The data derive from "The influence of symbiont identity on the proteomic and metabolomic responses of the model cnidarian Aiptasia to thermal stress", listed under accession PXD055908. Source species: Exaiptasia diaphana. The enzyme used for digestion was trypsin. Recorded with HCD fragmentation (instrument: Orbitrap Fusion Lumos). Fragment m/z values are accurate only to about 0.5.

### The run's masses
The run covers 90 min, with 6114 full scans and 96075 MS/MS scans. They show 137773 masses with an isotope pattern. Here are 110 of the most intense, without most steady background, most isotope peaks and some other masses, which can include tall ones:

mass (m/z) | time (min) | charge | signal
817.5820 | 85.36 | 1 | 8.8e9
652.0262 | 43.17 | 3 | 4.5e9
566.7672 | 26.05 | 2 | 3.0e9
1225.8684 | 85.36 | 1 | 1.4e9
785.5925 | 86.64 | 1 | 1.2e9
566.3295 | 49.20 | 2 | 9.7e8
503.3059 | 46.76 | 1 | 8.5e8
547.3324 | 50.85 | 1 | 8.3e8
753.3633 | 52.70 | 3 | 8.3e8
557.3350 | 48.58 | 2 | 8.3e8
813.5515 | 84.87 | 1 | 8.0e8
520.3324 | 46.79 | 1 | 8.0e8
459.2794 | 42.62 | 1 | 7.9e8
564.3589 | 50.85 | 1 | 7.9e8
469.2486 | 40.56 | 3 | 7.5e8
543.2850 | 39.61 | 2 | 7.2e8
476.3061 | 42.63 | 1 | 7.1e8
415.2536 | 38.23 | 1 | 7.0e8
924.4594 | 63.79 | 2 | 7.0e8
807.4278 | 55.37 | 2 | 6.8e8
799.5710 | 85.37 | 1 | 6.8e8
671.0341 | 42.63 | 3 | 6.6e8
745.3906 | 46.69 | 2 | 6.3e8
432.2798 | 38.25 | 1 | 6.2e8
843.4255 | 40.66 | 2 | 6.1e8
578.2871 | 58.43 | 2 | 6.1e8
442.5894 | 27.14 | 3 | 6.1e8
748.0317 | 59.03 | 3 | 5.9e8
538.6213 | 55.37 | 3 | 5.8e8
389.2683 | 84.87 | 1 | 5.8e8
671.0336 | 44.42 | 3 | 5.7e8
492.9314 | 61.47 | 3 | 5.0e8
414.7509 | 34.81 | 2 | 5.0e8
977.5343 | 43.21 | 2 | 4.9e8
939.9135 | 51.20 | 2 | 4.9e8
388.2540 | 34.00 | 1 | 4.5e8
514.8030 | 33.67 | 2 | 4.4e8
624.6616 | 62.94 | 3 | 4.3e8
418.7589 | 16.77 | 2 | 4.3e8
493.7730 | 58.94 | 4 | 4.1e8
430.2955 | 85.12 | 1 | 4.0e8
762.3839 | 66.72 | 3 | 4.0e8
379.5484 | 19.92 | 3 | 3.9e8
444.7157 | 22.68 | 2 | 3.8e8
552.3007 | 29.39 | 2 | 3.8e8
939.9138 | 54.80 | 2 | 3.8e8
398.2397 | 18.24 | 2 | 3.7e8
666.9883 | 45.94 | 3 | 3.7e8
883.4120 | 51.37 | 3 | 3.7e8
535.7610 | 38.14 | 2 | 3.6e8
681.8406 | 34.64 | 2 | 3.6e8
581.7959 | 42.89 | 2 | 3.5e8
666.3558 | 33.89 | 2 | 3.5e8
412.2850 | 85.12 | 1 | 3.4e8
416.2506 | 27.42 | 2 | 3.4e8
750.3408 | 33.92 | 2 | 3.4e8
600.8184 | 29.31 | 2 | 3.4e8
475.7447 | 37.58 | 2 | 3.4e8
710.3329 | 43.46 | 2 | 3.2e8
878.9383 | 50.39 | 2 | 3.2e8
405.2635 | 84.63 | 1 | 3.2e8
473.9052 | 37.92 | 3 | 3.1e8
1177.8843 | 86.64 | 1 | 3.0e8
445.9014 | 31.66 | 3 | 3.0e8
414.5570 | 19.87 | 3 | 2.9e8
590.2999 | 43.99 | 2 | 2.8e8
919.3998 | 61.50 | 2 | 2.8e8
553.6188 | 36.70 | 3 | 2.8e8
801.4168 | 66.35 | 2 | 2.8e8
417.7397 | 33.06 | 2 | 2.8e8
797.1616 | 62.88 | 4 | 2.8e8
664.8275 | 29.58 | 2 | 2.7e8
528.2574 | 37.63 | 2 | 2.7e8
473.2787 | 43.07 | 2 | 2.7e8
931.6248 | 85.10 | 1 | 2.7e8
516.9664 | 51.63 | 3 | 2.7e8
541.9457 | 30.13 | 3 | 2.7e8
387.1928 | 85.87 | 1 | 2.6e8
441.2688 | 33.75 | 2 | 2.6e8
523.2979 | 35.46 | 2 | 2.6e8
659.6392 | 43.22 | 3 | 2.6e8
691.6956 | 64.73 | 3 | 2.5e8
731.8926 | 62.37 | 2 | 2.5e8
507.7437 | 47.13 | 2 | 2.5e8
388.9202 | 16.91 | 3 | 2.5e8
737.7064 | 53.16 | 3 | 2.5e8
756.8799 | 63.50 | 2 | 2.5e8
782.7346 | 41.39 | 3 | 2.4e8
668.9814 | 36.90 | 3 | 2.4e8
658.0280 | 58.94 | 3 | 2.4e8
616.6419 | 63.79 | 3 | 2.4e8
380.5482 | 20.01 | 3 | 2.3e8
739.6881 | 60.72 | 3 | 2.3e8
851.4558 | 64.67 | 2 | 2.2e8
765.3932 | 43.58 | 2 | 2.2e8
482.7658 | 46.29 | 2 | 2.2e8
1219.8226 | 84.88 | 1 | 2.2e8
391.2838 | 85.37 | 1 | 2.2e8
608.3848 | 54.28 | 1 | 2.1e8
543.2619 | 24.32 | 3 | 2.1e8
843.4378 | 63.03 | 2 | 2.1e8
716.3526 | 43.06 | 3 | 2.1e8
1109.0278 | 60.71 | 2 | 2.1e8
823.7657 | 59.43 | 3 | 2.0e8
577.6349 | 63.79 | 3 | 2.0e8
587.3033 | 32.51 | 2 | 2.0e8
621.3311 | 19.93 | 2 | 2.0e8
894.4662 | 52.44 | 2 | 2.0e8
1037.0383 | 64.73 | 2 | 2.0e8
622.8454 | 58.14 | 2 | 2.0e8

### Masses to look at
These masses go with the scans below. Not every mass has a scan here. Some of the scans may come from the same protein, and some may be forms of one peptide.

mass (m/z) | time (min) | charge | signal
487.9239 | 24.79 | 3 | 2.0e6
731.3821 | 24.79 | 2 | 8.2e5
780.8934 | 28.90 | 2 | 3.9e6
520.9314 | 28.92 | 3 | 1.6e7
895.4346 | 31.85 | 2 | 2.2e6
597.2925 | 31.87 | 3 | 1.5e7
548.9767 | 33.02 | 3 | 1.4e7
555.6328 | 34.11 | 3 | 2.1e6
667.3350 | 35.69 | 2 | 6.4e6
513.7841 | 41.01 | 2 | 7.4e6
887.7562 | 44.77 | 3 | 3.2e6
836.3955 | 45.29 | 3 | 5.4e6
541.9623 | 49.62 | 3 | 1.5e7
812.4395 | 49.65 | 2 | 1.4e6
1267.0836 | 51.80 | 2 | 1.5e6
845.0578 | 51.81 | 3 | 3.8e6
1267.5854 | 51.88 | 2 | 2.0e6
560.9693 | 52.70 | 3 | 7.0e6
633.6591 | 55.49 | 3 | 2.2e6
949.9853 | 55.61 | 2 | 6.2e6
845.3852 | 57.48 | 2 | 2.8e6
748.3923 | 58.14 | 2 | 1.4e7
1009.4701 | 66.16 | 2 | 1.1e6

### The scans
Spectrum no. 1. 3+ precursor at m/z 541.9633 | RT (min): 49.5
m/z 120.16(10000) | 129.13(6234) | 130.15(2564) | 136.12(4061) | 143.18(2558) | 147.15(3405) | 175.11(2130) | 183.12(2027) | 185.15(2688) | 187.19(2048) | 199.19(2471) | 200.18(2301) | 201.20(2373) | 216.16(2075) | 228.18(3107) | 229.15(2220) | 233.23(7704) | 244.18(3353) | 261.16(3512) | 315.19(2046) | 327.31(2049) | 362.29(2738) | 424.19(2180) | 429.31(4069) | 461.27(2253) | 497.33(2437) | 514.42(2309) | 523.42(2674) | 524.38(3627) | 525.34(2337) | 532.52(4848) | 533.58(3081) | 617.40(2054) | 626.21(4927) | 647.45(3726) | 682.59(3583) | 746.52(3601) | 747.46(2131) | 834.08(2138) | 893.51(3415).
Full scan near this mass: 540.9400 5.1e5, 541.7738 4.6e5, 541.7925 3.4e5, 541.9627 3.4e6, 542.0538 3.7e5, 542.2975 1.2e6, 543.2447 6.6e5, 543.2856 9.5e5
Best candidate: IFINNEFVDAVSKK
P(correct): 99%
Alternatives: none in contention
Annotated peaks: imm F = 120.16, y1-H2O = 129.13, y1 = 147.15, a2 = 233.23, b2 = 261.16, y3 = 362.29, y4 = 461.27, y5-H2O = 514.42, y5 = 532.52, y11^2 = 626.21, y6 = 647.45, y12^2 = 682.59, y7 = 746.52, y7 M+1 = 747.46, y8 = 893.51

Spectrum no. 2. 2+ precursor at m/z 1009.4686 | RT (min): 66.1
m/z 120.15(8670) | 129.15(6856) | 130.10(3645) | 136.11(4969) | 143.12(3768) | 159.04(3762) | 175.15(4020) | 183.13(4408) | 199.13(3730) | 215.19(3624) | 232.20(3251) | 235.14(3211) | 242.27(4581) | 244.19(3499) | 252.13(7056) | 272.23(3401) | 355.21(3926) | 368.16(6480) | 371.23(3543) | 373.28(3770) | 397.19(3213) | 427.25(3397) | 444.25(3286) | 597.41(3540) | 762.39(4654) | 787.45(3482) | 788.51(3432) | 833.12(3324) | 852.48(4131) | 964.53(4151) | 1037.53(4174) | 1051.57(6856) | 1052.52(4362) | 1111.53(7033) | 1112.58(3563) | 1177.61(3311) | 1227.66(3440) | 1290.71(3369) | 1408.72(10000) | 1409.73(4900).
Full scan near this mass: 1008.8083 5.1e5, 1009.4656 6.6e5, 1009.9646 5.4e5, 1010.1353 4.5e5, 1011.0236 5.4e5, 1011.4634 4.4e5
Best candidate: GYFIEPTVFSDVQDNMR
P(correct): 90%
Alternatives: none in contention
Annotated peaks: imm F = 120.15, imm Y = 136.11, y1 = 175.15, b3 = 368.16, y6 = 762.39, y8 = 964.53, y9 = 1111.53, y9 M+1 = 1112.58, y12 = 1408.72, y12 M+1 = 1409.73

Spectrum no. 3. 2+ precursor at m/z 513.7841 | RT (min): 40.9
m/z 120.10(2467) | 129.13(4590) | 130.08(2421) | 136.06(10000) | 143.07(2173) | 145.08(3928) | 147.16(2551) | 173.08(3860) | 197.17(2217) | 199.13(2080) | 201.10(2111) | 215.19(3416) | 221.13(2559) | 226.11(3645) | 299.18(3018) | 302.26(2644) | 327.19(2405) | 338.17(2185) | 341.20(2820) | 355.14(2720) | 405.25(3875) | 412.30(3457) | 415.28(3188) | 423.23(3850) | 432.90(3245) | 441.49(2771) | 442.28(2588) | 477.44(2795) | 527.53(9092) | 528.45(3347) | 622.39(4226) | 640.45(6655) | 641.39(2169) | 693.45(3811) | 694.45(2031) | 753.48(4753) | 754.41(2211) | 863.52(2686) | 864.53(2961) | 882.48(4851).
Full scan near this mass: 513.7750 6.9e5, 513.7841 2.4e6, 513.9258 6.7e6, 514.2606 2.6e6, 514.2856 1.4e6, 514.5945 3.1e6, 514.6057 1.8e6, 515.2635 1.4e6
Best candidate: YGLAGAVFTK
P(correct): 99%
Alternatives: none in contention
Annotated peaks: imm F = 120.10, y1-H2O = 129.13, y1 = 147.16, b2 = 221.13, b4 = 405.25, y4-NH3 = 477.44, y6 = 622.39, y7 = 693.45, y7 M+1 = 694.45, y9 = 863.52

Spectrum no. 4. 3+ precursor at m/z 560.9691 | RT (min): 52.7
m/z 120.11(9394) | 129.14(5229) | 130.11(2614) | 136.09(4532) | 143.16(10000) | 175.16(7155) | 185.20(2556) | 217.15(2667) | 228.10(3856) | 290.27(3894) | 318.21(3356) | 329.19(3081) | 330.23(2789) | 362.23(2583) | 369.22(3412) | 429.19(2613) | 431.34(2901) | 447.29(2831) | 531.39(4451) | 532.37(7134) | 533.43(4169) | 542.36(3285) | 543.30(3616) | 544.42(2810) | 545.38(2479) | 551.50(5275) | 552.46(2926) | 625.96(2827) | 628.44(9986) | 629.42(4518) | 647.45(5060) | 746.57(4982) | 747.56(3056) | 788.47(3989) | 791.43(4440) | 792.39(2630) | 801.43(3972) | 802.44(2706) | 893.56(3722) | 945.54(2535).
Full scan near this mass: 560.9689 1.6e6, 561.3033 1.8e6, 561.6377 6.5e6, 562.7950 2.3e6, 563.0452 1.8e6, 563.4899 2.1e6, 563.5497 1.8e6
Compared with scan 1, the neutral mass is about 57.02 Da heavier. Shared peaks include scan 1's y3, y5, y6, y7, y8 and y11^2. Moved by the same mass: scan 1's b2 to 318.21.
Best candidate: [+57.0215]-IFINNEFVDAVSKK
P(correct): 75%
Alternatives: none in contention
Annotated peaks: imm F = 120.11, y1-H2O = 129.14, a1 = 143.16, a2 = 290.27, b2 = 318.21, y3 = 362.23, b3 = 431.34, y8^2 = 447.29, y5 = 532.37, y11^2 = 625.96, y6 = 647.45, y7 = 746.57, y7 M+1 = 747.56, b6 = 788.47, y8 = 893.56

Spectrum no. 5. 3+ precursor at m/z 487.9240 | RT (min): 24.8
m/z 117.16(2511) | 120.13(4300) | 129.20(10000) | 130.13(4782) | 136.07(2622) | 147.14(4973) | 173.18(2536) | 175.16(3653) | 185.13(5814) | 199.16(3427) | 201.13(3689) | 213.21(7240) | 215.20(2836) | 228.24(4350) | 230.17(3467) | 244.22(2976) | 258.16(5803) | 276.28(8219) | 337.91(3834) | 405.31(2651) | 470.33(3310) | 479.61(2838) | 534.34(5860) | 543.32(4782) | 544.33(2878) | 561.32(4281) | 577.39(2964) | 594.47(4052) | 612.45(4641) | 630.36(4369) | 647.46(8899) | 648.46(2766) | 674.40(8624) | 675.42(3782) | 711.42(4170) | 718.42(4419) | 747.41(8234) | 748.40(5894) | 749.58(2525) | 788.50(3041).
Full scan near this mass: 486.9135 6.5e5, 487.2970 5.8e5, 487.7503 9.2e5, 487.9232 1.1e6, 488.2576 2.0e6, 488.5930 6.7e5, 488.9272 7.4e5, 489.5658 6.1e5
Best candidate: KTFPSINPATEEK
P(correct): 99%
Alternatives: none in contention
Annotated peaks: imm F = 120.13, y1 = 147.14, b2 = 230.17, y2 = 276.28, b6^2 or y6^2 = 337.91, y3 = 405.31, y10^2 or b5-H2O = 543.32, b5 = 561.32, y5 = 577.39, y6 or b6 = 674.40, b7 = 788.50

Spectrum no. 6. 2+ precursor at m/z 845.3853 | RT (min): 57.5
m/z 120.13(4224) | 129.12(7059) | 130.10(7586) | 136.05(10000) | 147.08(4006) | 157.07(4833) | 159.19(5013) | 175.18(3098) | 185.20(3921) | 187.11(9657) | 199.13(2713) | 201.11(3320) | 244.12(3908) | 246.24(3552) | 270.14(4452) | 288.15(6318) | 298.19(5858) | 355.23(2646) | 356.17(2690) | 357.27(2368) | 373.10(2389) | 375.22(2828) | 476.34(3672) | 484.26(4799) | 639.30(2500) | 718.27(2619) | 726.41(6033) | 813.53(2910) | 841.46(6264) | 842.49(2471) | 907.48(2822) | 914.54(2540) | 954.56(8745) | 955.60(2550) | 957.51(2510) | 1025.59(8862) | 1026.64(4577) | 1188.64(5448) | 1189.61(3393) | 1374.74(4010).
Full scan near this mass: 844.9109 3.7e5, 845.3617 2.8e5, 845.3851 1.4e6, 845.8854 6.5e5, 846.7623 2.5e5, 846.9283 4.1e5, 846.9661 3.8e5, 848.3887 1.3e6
Best candidate: EWGEYALDSYTEVK
P(correct): 99%
Alternatives: none in contention
Annotated peaks: y1-H2O = 129.12, y1-NH3 = 130.10, imm Y = 136.05, y1 = 147.08, imm W = 159.19, y2 = 246.24, a2 = 288.15, b2-H2O = 298.19, b3-H2O = 355.23, b3-NH3 = 356.17, b3 = 373.10, y3 = 375.22, y4 = 476.34, b4-H2O = 484.26, y5 = 639.30, b6-H2O = 718.27, y6 = 726.41, y7 = 841.46, y7 M+1 = 842.49, y8 = 954.56, y8 M+1 = 955.60, y9 = 1025.59, y9 M+1 = 1026.64, y10 = 1188.64, y10 M+1 = 1189.61, y12 = 1374.74

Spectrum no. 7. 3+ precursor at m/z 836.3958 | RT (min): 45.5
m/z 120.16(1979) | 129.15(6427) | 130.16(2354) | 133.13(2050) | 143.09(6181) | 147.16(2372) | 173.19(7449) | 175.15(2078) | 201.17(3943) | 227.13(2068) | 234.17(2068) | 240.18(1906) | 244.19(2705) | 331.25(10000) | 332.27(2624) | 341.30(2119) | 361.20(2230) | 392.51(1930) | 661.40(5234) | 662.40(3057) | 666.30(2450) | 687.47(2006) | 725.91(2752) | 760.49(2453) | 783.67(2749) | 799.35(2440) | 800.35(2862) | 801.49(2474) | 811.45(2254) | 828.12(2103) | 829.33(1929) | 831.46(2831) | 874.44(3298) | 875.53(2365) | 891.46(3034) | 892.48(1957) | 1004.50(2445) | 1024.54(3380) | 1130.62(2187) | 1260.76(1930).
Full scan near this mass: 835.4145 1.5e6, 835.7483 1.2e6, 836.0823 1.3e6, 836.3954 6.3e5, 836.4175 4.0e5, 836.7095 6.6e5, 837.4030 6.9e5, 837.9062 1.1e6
Best candidate: unknown

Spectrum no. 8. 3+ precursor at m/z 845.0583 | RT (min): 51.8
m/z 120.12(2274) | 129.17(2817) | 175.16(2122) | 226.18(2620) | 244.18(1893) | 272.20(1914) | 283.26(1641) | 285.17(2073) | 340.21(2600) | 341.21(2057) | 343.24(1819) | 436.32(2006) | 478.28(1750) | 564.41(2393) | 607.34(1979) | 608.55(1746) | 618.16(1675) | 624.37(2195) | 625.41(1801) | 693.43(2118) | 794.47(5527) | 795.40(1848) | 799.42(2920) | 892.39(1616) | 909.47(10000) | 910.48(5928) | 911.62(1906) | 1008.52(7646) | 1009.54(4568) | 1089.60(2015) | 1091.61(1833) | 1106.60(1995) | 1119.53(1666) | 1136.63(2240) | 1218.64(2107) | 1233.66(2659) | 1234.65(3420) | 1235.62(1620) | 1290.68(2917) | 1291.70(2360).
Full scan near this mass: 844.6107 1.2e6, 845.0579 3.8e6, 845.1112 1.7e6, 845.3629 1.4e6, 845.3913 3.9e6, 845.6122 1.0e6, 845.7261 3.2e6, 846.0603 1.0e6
Best candidate: LGNPLETC[+57.0215]TEQGPQVDTEQFNR
P(correct): 99%
Alternatives: none in contention
Annotated peaks: imm F = 120.12, y1 = 175.16, y2-NH3 = 272.20, b3 = 285.17, y3 = 436.32, b5-NH3 = 478.28, y4 = 564.41, b6-NH3 = 607.34, b6 = 624.37, y5 = 693.43, y6 = 794.47, y6 M+1 = 795.40, y7-NH3 = 892.39, y7 = 909.47, y7 M+1 = 910.48, y8 = 1008.52, y8 M+1 = 1009.54, y9-NH3 = 1119.53, y9 = 1136.63, y10 = 1233.66, y11 = 1290.68, y11 M+1 = 1291.70

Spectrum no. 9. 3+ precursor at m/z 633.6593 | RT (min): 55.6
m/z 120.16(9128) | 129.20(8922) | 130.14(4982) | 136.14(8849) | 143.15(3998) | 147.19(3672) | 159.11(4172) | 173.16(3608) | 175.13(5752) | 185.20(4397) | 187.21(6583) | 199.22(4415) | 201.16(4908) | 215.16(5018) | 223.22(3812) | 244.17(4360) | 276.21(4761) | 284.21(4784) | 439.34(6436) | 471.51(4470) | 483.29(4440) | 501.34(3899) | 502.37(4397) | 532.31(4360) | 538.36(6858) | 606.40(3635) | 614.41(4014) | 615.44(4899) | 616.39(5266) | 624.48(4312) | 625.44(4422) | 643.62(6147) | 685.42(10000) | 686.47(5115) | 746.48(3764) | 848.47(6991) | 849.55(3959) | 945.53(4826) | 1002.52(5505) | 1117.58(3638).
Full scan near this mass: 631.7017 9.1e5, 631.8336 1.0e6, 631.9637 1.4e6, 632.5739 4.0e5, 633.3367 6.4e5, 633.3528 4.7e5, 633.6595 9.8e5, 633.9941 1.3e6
Best candidate: ITGQTIPADGPYFVYTR
P(correct): 99%
Alternatives: none in contention
Annotated peaks: imm F = 120.16, imm Y = 136.14, y1 = 175.13, a2 = 187.21, b2 = 215.16, a3 = 244.17, y2 = 276.21, y3 = 439.34, b5-H2O = 483.29, b5 = 501.34, y4 = 538.36, b6 = 614.41, y11^2 = 643.62, y5 = 685.42, y5 M+1 = 686.47, y6 = 848.47, y6 M+1 = 849.55, y7 = 945.53, y8 = 1002.52, y9 = 1117.58

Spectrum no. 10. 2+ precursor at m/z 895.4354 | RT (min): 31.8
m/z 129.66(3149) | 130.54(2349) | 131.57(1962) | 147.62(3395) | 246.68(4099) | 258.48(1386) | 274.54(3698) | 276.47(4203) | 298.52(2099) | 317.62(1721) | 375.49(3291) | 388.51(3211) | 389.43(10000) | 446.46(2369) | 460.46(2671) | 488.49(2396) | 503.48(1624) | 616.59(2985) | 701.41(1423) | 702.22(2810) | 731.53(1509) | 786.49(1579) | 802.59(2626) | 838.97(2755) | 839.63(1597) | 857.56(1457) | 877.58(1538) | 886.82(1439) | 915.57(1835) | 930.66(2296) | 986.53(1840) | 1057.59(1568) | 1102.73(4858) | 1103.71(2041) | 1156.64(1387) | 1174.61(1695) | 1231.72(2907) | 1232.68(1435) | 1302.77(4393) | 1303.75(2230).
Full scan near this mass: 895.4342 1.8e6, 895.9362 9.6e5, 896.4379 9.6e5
Best candidate: IC[+57.0215]DVAEGDKADIDAAVK
P(correct): 99%
Alternatives: none in contention
Annotated peaks: b2 = 274.54, y3 = 317.62, y4 = 388.51, b3 = 389.43, a4 = 460.46, b4 = 488.49, y5 = 503.48, y6 = 616.59, y7 = 731.53, y8 = 802.59, y16^2 = 838.97, precursor-H2O^2 = 886.82, y9 = 930.66, y11 = 1102.73, y11 M+1 = 1103.71, b11-H2O = 1156.64, b11 = 1174.61, y12 = 1231.72, y12 M+1 = 1232.68, y13 = 1302.77, y13 M+1 = 1303.75

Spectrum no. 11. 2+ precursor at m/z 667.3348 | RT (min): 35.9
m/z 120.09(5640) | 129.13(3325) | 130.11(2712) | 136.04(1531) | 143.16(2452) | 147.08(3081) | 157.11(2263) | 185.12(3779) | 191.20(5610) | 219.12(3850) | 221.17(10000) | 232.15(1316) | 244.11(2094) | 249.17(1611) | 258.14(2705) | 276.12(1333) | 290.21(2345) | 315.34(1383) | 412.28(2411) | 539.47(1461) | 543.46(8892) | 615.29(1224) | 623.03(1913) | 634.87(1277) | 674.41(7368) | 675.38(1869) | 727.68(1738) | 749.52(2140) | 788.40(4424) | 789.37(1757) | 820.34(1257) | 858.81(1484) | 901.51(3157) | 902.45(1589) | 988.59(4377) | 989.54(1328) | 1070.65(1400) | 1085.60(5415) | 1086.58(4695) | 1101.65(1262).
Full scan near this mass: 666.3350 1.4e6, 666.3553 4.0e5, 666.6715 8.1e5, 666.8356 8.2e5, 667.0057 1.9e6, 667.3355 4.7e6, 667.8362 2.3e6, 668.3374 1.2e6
Best candidate: TFPSINPATEEK
P(correct): 99%
Alternatives: none in contention
Annotated peaks: imm F = 120.09, y1-H2O = 129.13, y1 = 147.08, a2 = 221.17, b2-NH3 = 232.15, b2 = 249.17, y2-H2O = 258.14, y2 = 276.12, y10^2 = 543.46, y6 = 674.41, y6 M+1 = 675.38, y7 = 788.40, y7 M+1 = 789.37, y8 = 901.51, y8 M+1 = 902.45, y9 = 988.59, y9 M+1 = 989.54, y10 = 1085.60, y10 M+1 = 1086.58

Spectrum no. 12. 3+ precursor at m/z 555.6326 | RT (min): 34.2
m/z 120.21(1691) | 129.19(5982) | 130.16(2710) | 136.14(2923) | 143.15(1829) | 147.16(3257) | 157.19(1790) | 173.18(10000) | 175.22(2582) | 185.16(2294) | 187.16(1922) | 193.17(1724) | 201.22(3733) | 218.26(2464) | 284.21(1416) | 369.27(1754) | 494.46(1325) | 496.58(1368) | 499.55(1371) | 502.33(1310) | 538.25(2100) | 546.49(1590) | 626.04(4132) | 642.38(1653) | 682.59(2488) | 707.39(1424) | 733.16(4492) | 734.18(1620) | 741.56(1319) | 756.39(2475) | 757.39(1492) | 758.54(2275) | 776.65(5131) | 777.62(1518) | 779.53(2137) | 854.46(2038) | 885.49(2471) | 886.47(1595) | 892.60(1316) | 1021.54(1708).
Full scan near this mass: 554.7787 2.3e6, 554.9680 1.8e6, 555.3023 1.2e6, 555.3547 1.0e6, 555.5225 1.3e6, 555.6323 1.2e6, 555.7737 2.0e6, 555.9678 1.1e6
Best candidate: LSTLVERDQEYLAK
P(correct): 99%
Alternatives: none in contention
Annotated peaks: y1-H2O = 129.19, imm Y = 136.14, y1 = 147.16, a2 = 173.18, b2 = 201.22, y2 = 218.26, b3-H2O = 284.21, y4 = 494.46, y10^2 = 626.04, y11^2 = 682.59, y12^2 = 733.16, y13^2 = 776.65

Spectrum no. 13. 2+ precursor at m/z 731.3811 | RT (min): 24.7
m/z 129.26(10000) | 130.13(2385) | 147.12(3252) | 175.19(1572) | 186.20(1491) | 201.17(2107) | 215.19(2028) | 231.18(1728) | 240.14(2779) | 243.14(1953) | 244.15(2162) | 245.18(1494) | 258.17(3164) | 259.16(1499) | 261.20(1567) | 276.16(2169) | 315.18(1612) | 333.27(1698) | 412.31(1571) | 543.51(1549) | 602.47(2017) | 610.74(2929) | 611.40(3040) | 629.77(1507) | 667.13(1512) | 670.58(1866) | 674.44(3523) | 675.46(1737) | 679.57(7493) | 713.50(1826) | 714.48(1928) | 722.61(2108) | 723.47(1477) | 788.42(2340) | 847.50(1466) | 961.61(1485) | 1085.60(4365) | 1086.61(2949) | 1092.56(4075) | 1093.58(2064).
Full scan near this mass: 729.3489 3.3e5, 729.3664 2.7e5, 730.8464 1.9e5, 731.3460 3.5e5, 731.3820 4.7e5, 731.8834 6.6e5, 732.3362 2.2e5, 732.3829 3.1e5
Compared with scan 11, the neutral mass is about 128.09 Da heavier. Shared peaks include scan 11's y1, y2, y10 and y10^2.
Best candidate: KTFPSINPATEEK
P(correct): 99%
Alternatives: none in contention
Annotated peaks: y1-H2O = 129.26, y1 = 147.12, y2-H2O = 258.17, y2 = 276.16, y10^2 = 543.51, y6 or b6 = 674.44, precursor-H2O^2 = 722.61, y7 or b7 = 788.42, y10 = 1085.60, y10 M+1 = 1086.61

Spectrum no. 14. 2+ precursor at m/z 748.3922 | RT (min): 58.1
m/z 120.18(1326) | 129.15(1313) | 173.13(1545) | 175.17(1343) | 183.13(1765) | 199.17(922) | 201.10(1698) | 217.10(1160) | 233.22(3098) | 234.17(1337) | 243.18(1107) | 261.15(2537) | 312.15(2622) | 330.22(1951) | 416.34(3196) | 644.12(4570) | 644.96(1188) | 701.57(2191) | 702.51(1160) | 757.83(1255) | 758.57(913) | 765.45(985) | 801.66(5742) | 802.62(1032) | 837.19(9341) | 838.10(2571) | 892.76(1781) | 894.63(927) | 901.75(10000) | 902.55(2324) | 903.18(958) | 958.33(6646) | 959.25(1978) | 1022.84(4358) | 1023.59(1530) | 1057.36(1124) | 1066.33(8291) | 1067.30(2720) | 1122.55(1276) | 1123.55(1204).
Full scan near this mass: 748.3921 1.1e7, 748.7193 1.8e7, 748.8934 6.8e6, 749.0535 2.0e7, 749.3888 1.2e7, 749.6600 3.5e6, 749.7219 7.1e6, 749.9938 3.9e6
Best candidate: IFINNEFVDAVSK
P(correct): 90%
Alternatives: none in contention
Annotated peaks: imm F = 120.18, y1-H2O = 129.15, y2-NH3 = 217.10, a2 = 233.22, b2-H2O = 243.18, b2 = 261.15, y7 = 765.45, y8 = 894.63, y10 = 1122.55

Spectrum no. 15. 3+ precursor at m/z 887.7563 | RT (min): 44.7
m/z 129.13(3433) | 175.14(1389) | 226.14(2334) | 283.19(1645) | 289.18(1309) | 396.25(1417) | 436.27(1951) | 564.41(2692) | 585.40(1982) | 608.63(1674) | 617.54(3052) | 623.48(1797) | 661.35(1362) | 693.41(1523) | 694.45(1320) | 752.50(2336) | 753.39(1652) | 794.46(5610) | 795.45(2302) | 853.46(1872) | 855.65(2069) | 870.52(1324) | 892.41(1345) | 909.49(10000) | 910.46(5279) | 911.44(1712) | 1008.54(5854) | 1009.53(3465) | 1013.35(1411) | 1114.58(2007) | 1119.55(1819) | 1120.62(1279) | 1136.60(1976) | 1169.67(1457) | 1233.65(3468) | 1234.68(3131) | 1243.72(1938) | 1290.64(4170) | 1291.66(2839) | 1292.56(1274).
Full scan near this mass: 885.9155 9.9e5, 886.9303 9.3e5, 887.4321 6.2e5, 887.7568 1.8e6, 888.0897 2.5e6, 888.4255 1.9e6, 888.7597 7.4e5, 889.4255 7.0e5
Relative to scan 8, the neutral mass is about 128.09 Da heavier. Shared peaks include that scan's y4, y5, y6, y7, y8, y9, y10 and y11. Shifted by that mass: that scan's b6 to 752.50 (b7 here).
Best candidate: KLGNPLETC[+57.0215]TEQGPQVDTEQFNR
P(correct): 99%
Alternatives: none in contention
Annotated peaks: y1 = 175.14, y2 = 289.18, b4-NH3 = 396.25, y3 = 436.27, y4 = 564.41, y10^2 = 617.54, b6 = 623.48, y5 = 693.41, b7 = 752.50, y6 = 794.46, y6 M+1 = 795.45, b8 = 853.46, y7-NH3 = 892.41, y7 = 909.49, y7 M+1 = 910.46, y8 = 1008.54, y8 M+1 = 1009.53, b10 = 1114.58, y9-NH3 = 1119.55, y9-NH3 M+1 = 1120.62, y9 = 1136.60, y10 = 1233.65, y10 M+1 = 1234.68, b11 = 1243.72, y11 = 1290.64, y11 M+1 = 1291.66

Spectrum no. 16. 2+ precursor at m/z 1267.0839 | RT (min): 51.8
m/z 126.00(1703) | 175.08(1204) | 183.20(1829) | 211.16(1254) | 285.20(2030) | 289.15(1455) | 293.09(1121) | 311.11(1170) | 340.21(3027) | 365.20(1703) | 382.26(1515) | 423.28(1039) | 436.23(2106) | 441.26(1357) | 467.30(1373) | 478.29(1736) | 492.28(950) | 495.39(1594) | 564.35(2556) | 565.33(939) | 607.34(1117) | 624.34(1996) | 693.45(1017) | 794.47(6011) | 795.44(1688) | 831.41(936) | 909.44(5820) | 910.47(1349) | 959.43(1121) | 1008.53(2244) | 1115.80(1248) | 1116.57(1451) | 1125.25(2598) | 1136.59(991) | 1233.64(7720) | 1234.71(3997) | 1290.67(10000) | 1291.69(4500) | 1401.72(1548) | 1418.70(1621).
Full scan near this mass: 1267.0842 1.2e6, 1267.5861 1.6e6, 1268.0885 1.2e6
Same neutral mass as scan 8, at another charge and at about the same time. The peaks in common include that scan's y4, y5, y6, y7, y8, y9, y10 and y11.
Best candidate: LGNPLETC[+57.0215]TEQGPQVDTEQFNR
P(correct): 99%
Alternatives: none in contention
Annotated peaks: y1 = 175.08, b3 = 285.20, y2 = 289.15, b4-NH3 = 365.20, b4 = 382.26, y3 = 436.23, a5 = 467.30, b5-NH3 = 478.29, b5 = 495.39, y4 = 564.35, y4 M+1 = 565.33, b6-NH3 = 607.34, b6 = 624.34, y5 = 693.45, y6 = 794.47, y6 M+1 = 795.44, y7 = 909.44, y7 M+1 = 910.47, y8 = 1008.53, y19^2 = 1125.25, y9 = 1136.59, y10 = 1233.64, y10 M+1 = 1234.71, y11 = 1290.67, y11 M+1 = 1291.69, y12-NH3 = 1401.72, y12 = 1418.70

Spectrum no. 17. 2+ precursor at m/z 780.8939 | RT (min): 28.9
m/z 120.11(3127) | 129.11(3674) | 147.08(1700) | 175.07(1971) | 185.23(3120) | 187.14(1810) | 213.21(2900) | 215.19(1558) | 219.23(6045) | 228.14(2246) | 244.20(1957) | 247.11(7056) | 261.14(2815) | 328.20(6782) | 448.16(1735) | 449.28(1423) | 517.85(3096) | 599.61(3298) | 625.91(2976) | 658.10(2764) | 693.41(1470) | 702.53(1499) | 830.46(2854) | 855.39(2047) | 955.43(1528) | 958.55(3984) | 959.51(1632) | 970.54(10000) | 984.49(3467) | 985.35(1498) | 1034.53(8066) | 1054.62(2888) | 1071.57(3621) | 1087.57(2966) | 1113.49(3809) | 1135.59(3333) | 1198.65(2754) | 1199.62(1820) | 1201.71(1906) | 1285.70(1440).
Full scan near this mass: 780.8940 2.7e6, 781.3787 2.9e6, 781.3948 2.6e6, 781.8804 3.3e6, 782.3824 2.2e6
Best candidate: VFVQEGAHDAFVNK
P(correct): 99%
Alternatives: none in contention
Annotated peaks: imm F = 120.11, y1-H2O = 129.11, y1 = 147.08, a2 = 219.23, y2-NH3 = 244.20, b2 = 247.11, y2 = 261.14, b3-H2O = 328.20, y12^2 = 658.10, y6 = 693.41, y7 = 830.46, y9 = 958.55, y9 M+1 = 959.51, b10 = 1054.62, y10 = 1087.57, y11-NH3 = 1198.65, y11-NH3 M+1 = 1199.62, b11 = 1201.71

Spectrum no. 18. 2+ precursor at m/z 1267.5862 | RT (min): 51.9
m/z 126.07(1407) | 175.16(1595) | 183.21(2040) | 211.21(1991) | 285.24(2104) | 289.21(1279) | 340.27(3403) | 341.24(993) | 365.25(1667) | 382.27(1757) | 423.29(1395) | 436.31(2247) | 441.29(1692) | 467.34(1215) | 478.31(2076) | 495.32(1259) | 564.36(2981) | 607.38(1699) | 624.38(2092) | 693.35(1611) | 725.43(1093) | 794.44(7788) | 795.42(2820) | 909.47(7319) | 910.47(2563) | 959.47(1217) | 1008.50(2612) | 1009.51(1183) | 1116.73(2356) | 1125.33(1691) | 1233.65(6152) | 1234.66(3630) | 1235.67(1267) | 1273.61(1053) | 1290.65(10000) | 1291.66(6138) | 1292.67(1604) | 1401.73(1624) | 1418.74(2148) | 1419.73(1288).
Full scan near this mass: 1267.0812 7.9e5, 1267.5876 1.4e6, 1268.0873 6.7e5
Best candidate: LGNPLETC[+57.0215]TEQGPQVDTEQFNR isolated at M+1
P(correct): 99%
Alternatives: none in contention
Annotated peaks: y1 = 175.16, b3 = 285.24, y2 = 289.21, b4-NH3 = 365.25, b4 = 382.27, y3 = 436.31, a5 = 467.34, b5-NH3 = 478.31, b5 = 495.32, y4 = 564.36, b6-NH3 = 607.38, b6 = 624.38, y5 = 693.35, b7 = 725.43, y6 = 794.44, y6 M+1 = 795.42, y7 = 909.47, y7 M+1 = 910.47, y8 = 1008.50, y8 M+1 = 1009.51, y19^2 = 1125.33, y10 = 1233.65, y10 M+1 = 1234.66, y11-NH3 = 1273.61, y11 = 1290.65, y11 M+1 = 1291.66, y12-NH3 = 1401.73, y12 = 1418.74, y12 M+1 = 1419.73

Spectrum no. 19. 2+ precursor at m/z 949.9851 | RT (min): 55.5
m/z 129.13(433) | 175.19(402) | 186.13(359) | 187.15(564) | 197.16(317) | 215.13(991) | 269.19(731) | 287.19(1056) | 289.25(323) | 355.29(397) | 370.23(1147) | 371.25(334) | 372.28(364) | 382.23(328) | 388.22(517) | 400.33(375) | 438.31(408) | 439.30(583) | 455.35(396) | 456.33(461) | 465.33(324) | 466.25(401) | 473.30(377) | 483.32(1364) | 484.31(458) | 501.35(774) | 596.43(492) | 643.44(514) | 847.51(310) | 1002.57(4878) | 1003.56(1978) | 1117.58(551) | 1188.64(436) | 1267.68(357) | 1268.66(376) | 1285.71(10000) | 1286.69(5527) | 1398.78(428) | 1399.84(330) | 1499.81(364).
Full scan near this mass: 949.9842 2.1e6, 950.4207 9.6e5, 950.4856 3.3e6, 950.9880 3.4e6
The same neutral mass as scan 9, at another charge and at about the same time. Recurring here: that scan's b2, b5, y1, y3, y8, y9 and y11^2.
Best candidate: ITGQTIPADGPYFVYTR
P(correct): 99%
Alternatives: none in contention
Annotated peaks: y1 = 175.19, a2 = 187.15, b2-H2O = 197.16, b2 = 215.13, a4 = 372.28, b4-H2O = 382.23, b4 = 400.33, y3 = 439.30, a5 = 473.30, b5-H2O = 483.32, b5 = 501.35, b6-H2O = 596.43, y11^2 = 643.44, y8 = 1002.57, y8 M+1 = 1003.56, y9 = 1117.58, y10 = 1188.64, y11-H2O = 1267.68, y11-NH3 = 1268.66, y11 = 1285.71, y11 M+1 = 1286.69, y12 = 1398.78, y12 M+1 = 1399.84, y13 = 1499.81

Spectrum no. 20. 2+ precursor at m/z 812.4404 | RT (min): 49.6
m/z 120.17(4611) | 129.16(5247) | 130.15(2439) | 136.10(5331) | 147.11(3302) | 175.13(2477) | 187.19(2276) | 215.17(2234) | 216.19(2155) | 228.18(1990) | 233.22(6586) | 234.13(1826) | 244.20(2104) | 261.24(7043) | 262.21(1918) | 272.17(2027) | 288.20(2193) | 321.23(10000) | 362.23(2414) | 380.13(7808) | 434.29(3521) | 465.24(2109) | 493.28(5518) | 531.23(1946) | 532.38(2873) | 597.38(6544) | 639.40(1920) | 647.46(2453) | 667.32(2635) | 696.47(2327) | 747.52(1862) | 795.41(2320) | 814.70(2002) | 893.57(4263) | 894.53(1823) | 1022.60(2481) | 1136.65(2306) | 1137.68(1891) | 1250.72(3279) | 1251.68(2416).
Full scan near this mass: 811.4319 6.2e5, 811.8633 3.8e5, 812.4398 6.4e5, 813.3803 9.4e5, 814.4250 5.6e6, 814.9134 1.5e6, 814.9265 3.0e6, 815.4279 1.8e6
The same neutral mass as scan 1, at another charge and at about the same time. Recurring here: that scan's b2, y1, y3, y5, y6 and y8.
Best candidate: IFINNEFVDAVSKK
P(correct): 98%
Alternatives: none in contention
Annotated peaks: imm F = 120.17, y1-H2O = 129.16, y1 = 147.11, a2 = 233.22, b2-NH3 = 244.20, b2 = 261.24, y3 = 362.23, y5 = 532.38, y6 = 647.46, y8 = 893.57, y8 M+1 = 894.53, y9 = 1022.60, y10 = 1136.65, y10 M+1 = 1137.68, y11 = 1250.72, y11 M+1 = 1251.68

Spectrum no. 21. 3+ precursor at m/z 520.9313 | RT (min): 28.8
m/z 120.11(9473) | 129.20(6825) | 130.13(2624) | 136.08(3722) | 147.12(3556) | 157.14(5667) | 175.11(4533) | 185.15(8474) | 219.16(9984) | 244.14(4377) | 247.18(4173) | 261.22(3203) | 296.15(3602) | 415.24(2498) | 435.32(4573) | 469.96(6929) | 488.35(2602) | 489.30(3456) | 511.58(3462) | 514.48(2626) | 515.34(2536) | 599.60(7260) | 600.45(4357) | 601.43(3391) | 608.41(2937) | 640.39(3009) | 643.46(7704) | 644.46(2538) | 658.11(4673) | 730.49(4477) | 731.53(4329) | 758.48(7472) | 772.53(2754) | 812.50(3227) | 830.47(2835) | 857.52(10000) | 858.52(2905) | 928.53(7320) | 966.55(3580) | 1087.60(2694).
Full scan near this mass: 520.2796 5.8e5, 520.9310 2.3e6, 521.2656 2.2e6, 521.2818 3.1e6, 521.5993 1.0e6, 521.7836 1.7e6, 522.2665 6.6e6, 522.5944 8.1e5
Same neutral mass as scan 17, at another charge and at about the same time. Recurring here: that scan's b2, y1, y2, y7, y10 and y12^2.
Best candidate: VFVQEGAHDAFVNK
P(correct): 99%
Alternatives: none in contention
Annotated peaks: imm F = 120.11, y1-H2O = 129.20, y1 = 147.12, a2 = 219.16, b2 = 247.18, y2 = 261.22, y13^3 = 488.35, y4-H2O = 489.30, y11^2 = 608.41, y12^2 = 658.11, y7 = 830.47, y10 = 1087.60

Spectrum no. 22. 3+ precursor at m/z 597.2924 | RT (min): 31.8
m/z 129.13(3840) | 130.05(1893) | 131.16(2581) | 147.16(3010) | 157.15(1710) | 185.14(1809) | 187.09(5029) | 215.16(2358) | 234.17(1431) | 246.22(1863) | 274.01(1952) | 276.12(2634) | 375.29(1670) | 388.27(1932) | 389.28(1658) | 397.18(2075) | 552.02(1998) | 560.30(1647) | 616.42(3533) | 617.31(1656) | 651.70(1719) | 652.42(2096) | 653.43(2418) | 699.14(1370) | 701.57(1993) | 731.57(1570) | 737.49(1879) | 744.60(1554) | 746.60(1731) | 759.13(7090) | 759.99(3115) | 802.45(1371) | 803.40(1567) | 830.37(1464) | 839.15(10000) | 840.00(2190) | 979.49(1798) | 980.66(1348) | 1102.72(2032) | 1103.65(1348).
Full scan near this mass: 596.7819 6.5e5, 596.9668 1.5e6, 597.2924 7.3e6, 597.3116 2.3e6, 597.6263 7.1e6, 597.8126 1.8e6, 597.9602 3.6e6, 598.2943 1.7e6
Same neutral mass as scan 10, at another charge and at about the same time. Shared peaks include scan 10's y4, y6, y7, y8, y11 and y16^2.
Best candidate: IC[+57.0215]DVAEGDKADIDAAVK
P(correct): 99%
Alternatives: none in contention
Annotated peaks: y1-H2O = 129.13, y1 = 147.16, y2 = 246.22, b2 = 274.01, y4 = 388.27, y11^2 = 552.02, y6 = 616.42, y6 M+1 = 617.31, y13^2 = 651.70, y14^2 = 701.57, y7 = 731.57, b14^2 = 737.49, y15^2 = 759.13, y8 = 802.45, y16^2 = 839.15, y11 = 1102.72, y11 M+1 = 1103.65

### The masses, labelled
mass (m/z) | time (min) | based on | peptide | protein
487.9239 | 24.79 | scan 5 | KTFPSINPATEEK | Aldehyde dehydrogenase domain-containing protein (A0A913Y784)
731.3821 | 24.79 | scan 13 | KTFPSINPATEEK | Aldehyde dehydrogenase domain-containing protein (A0A913Y784)
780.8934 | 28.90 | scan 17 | VFVQEGAHDAFVNK | Aldehyde dehydrogenase domain-containing protein (A0A913Y784)
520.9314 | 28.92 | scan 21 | VFVQEGAHDAFVNK | Aldehyde dehydrogenase domain-containing protein (A0A913Y784)
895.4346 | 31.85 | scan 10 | IC[+57.0215]DVAEGDKADIDAAVK | Aldehyde dehydrogenase domain-containing protein (A0A913Y784)
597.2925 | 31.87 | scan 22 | IC[+57.0215]DVAEGDKADIDAAVK | Aldehyde dehydrogenase domain-containing protein (A0A913Y784)
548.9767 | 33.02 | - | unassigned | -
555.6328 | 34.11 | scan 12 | LSTLVERDQEYLAK | Aldehyde dehydrogenase domain-containing protein (A0A913Y784)
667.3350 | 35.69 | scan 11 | TFPSINPATEEK | Aldehyde dehydrogenase domain-containing protein (A0A913Y784)
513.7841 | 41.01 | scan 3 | YGLAGAVFTK | Aldehyde dehydrogenase domain-containing protein (A0A913Y784)
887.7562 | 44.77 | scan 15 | KLGNPLETC[+57.0215]TEQGPQVDTEQFNR | Aldehyde dehydrogenase domain-containing protein (A0A913Y784)
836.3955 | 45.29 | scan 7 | unassigned | -
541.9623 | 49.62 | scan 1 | IFINNEFVDAVSKK | Aldehyde dehydrogenase domain-containing protein (A0A913Y784)
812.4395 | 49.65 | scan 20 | IFINNEFVDAVSKK | Aldehyde dehydrogenase domain-containing protein (A0A913Y784)
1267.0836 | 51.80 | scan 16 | LGNPLETC[+57.0215]TEQGPQVDTEQFNR | Aldehyde dehydrogenase domain-containing protein (A0A913Y784)
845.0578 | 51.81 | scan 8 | LGNPLETC[+57.0215]TEQGPQVDTEQFNR | Aldehyde dehydrogenase domain-containing protein (A0A913Y784)
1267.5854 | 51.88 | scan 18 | LGNPLETC[+57.0215]TEQGPQVDTEQFNR isolated at M+1 | Aldehyde dehydrogenase domain-containing protein (A0A913Y784)
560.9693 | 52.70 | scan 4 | [+57.0215]-IFINNEFVDAVSKK (uncertain) | Aldehyde dehydrogenase domain-containing protein (A0A913Y784), if the peptide is right
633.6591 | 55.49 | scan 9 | ITGQTIPADGPYFVYTR | Aldehyde dehydrogenase domain-containing protein (A0A913Y784)
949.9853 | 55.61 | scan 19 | ITGQTIPADGPYFVYTR | Aldehyde dehydrogenase domain-containing protein (A0A913Y784)
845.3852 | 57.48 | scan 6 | EWGEYALDSYTEVK | Aldehyde dehydrogenase domain-containing protein (A0A913Y784)
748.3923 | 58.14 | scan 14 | IFINNEFVDAVSK | Aldehyde dehydrogenase domain-containing protein (A0A913Y784)
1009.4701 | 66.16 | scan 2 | GYFIEPTVFSDVQDNMR | Aldehyde dehydrogenase domain-containing protein (A0A913Y784)

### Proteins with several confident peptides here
- Scans 1, 2, 3, 5, 6, 8, 9, 10, 11, 12, 13, 14, 15, 16, 17, 18, 19, 20, 21 and 22: 13 peptides of Aldehyde dehydrogenase domain-containing protein (A0A913Y784). These scans cover residues 11-53, 80-93, 127-143, 296-309, 318-340, 366-382, 413-422 and 464-477 of its 488 residues. Scan 4 may belong here too.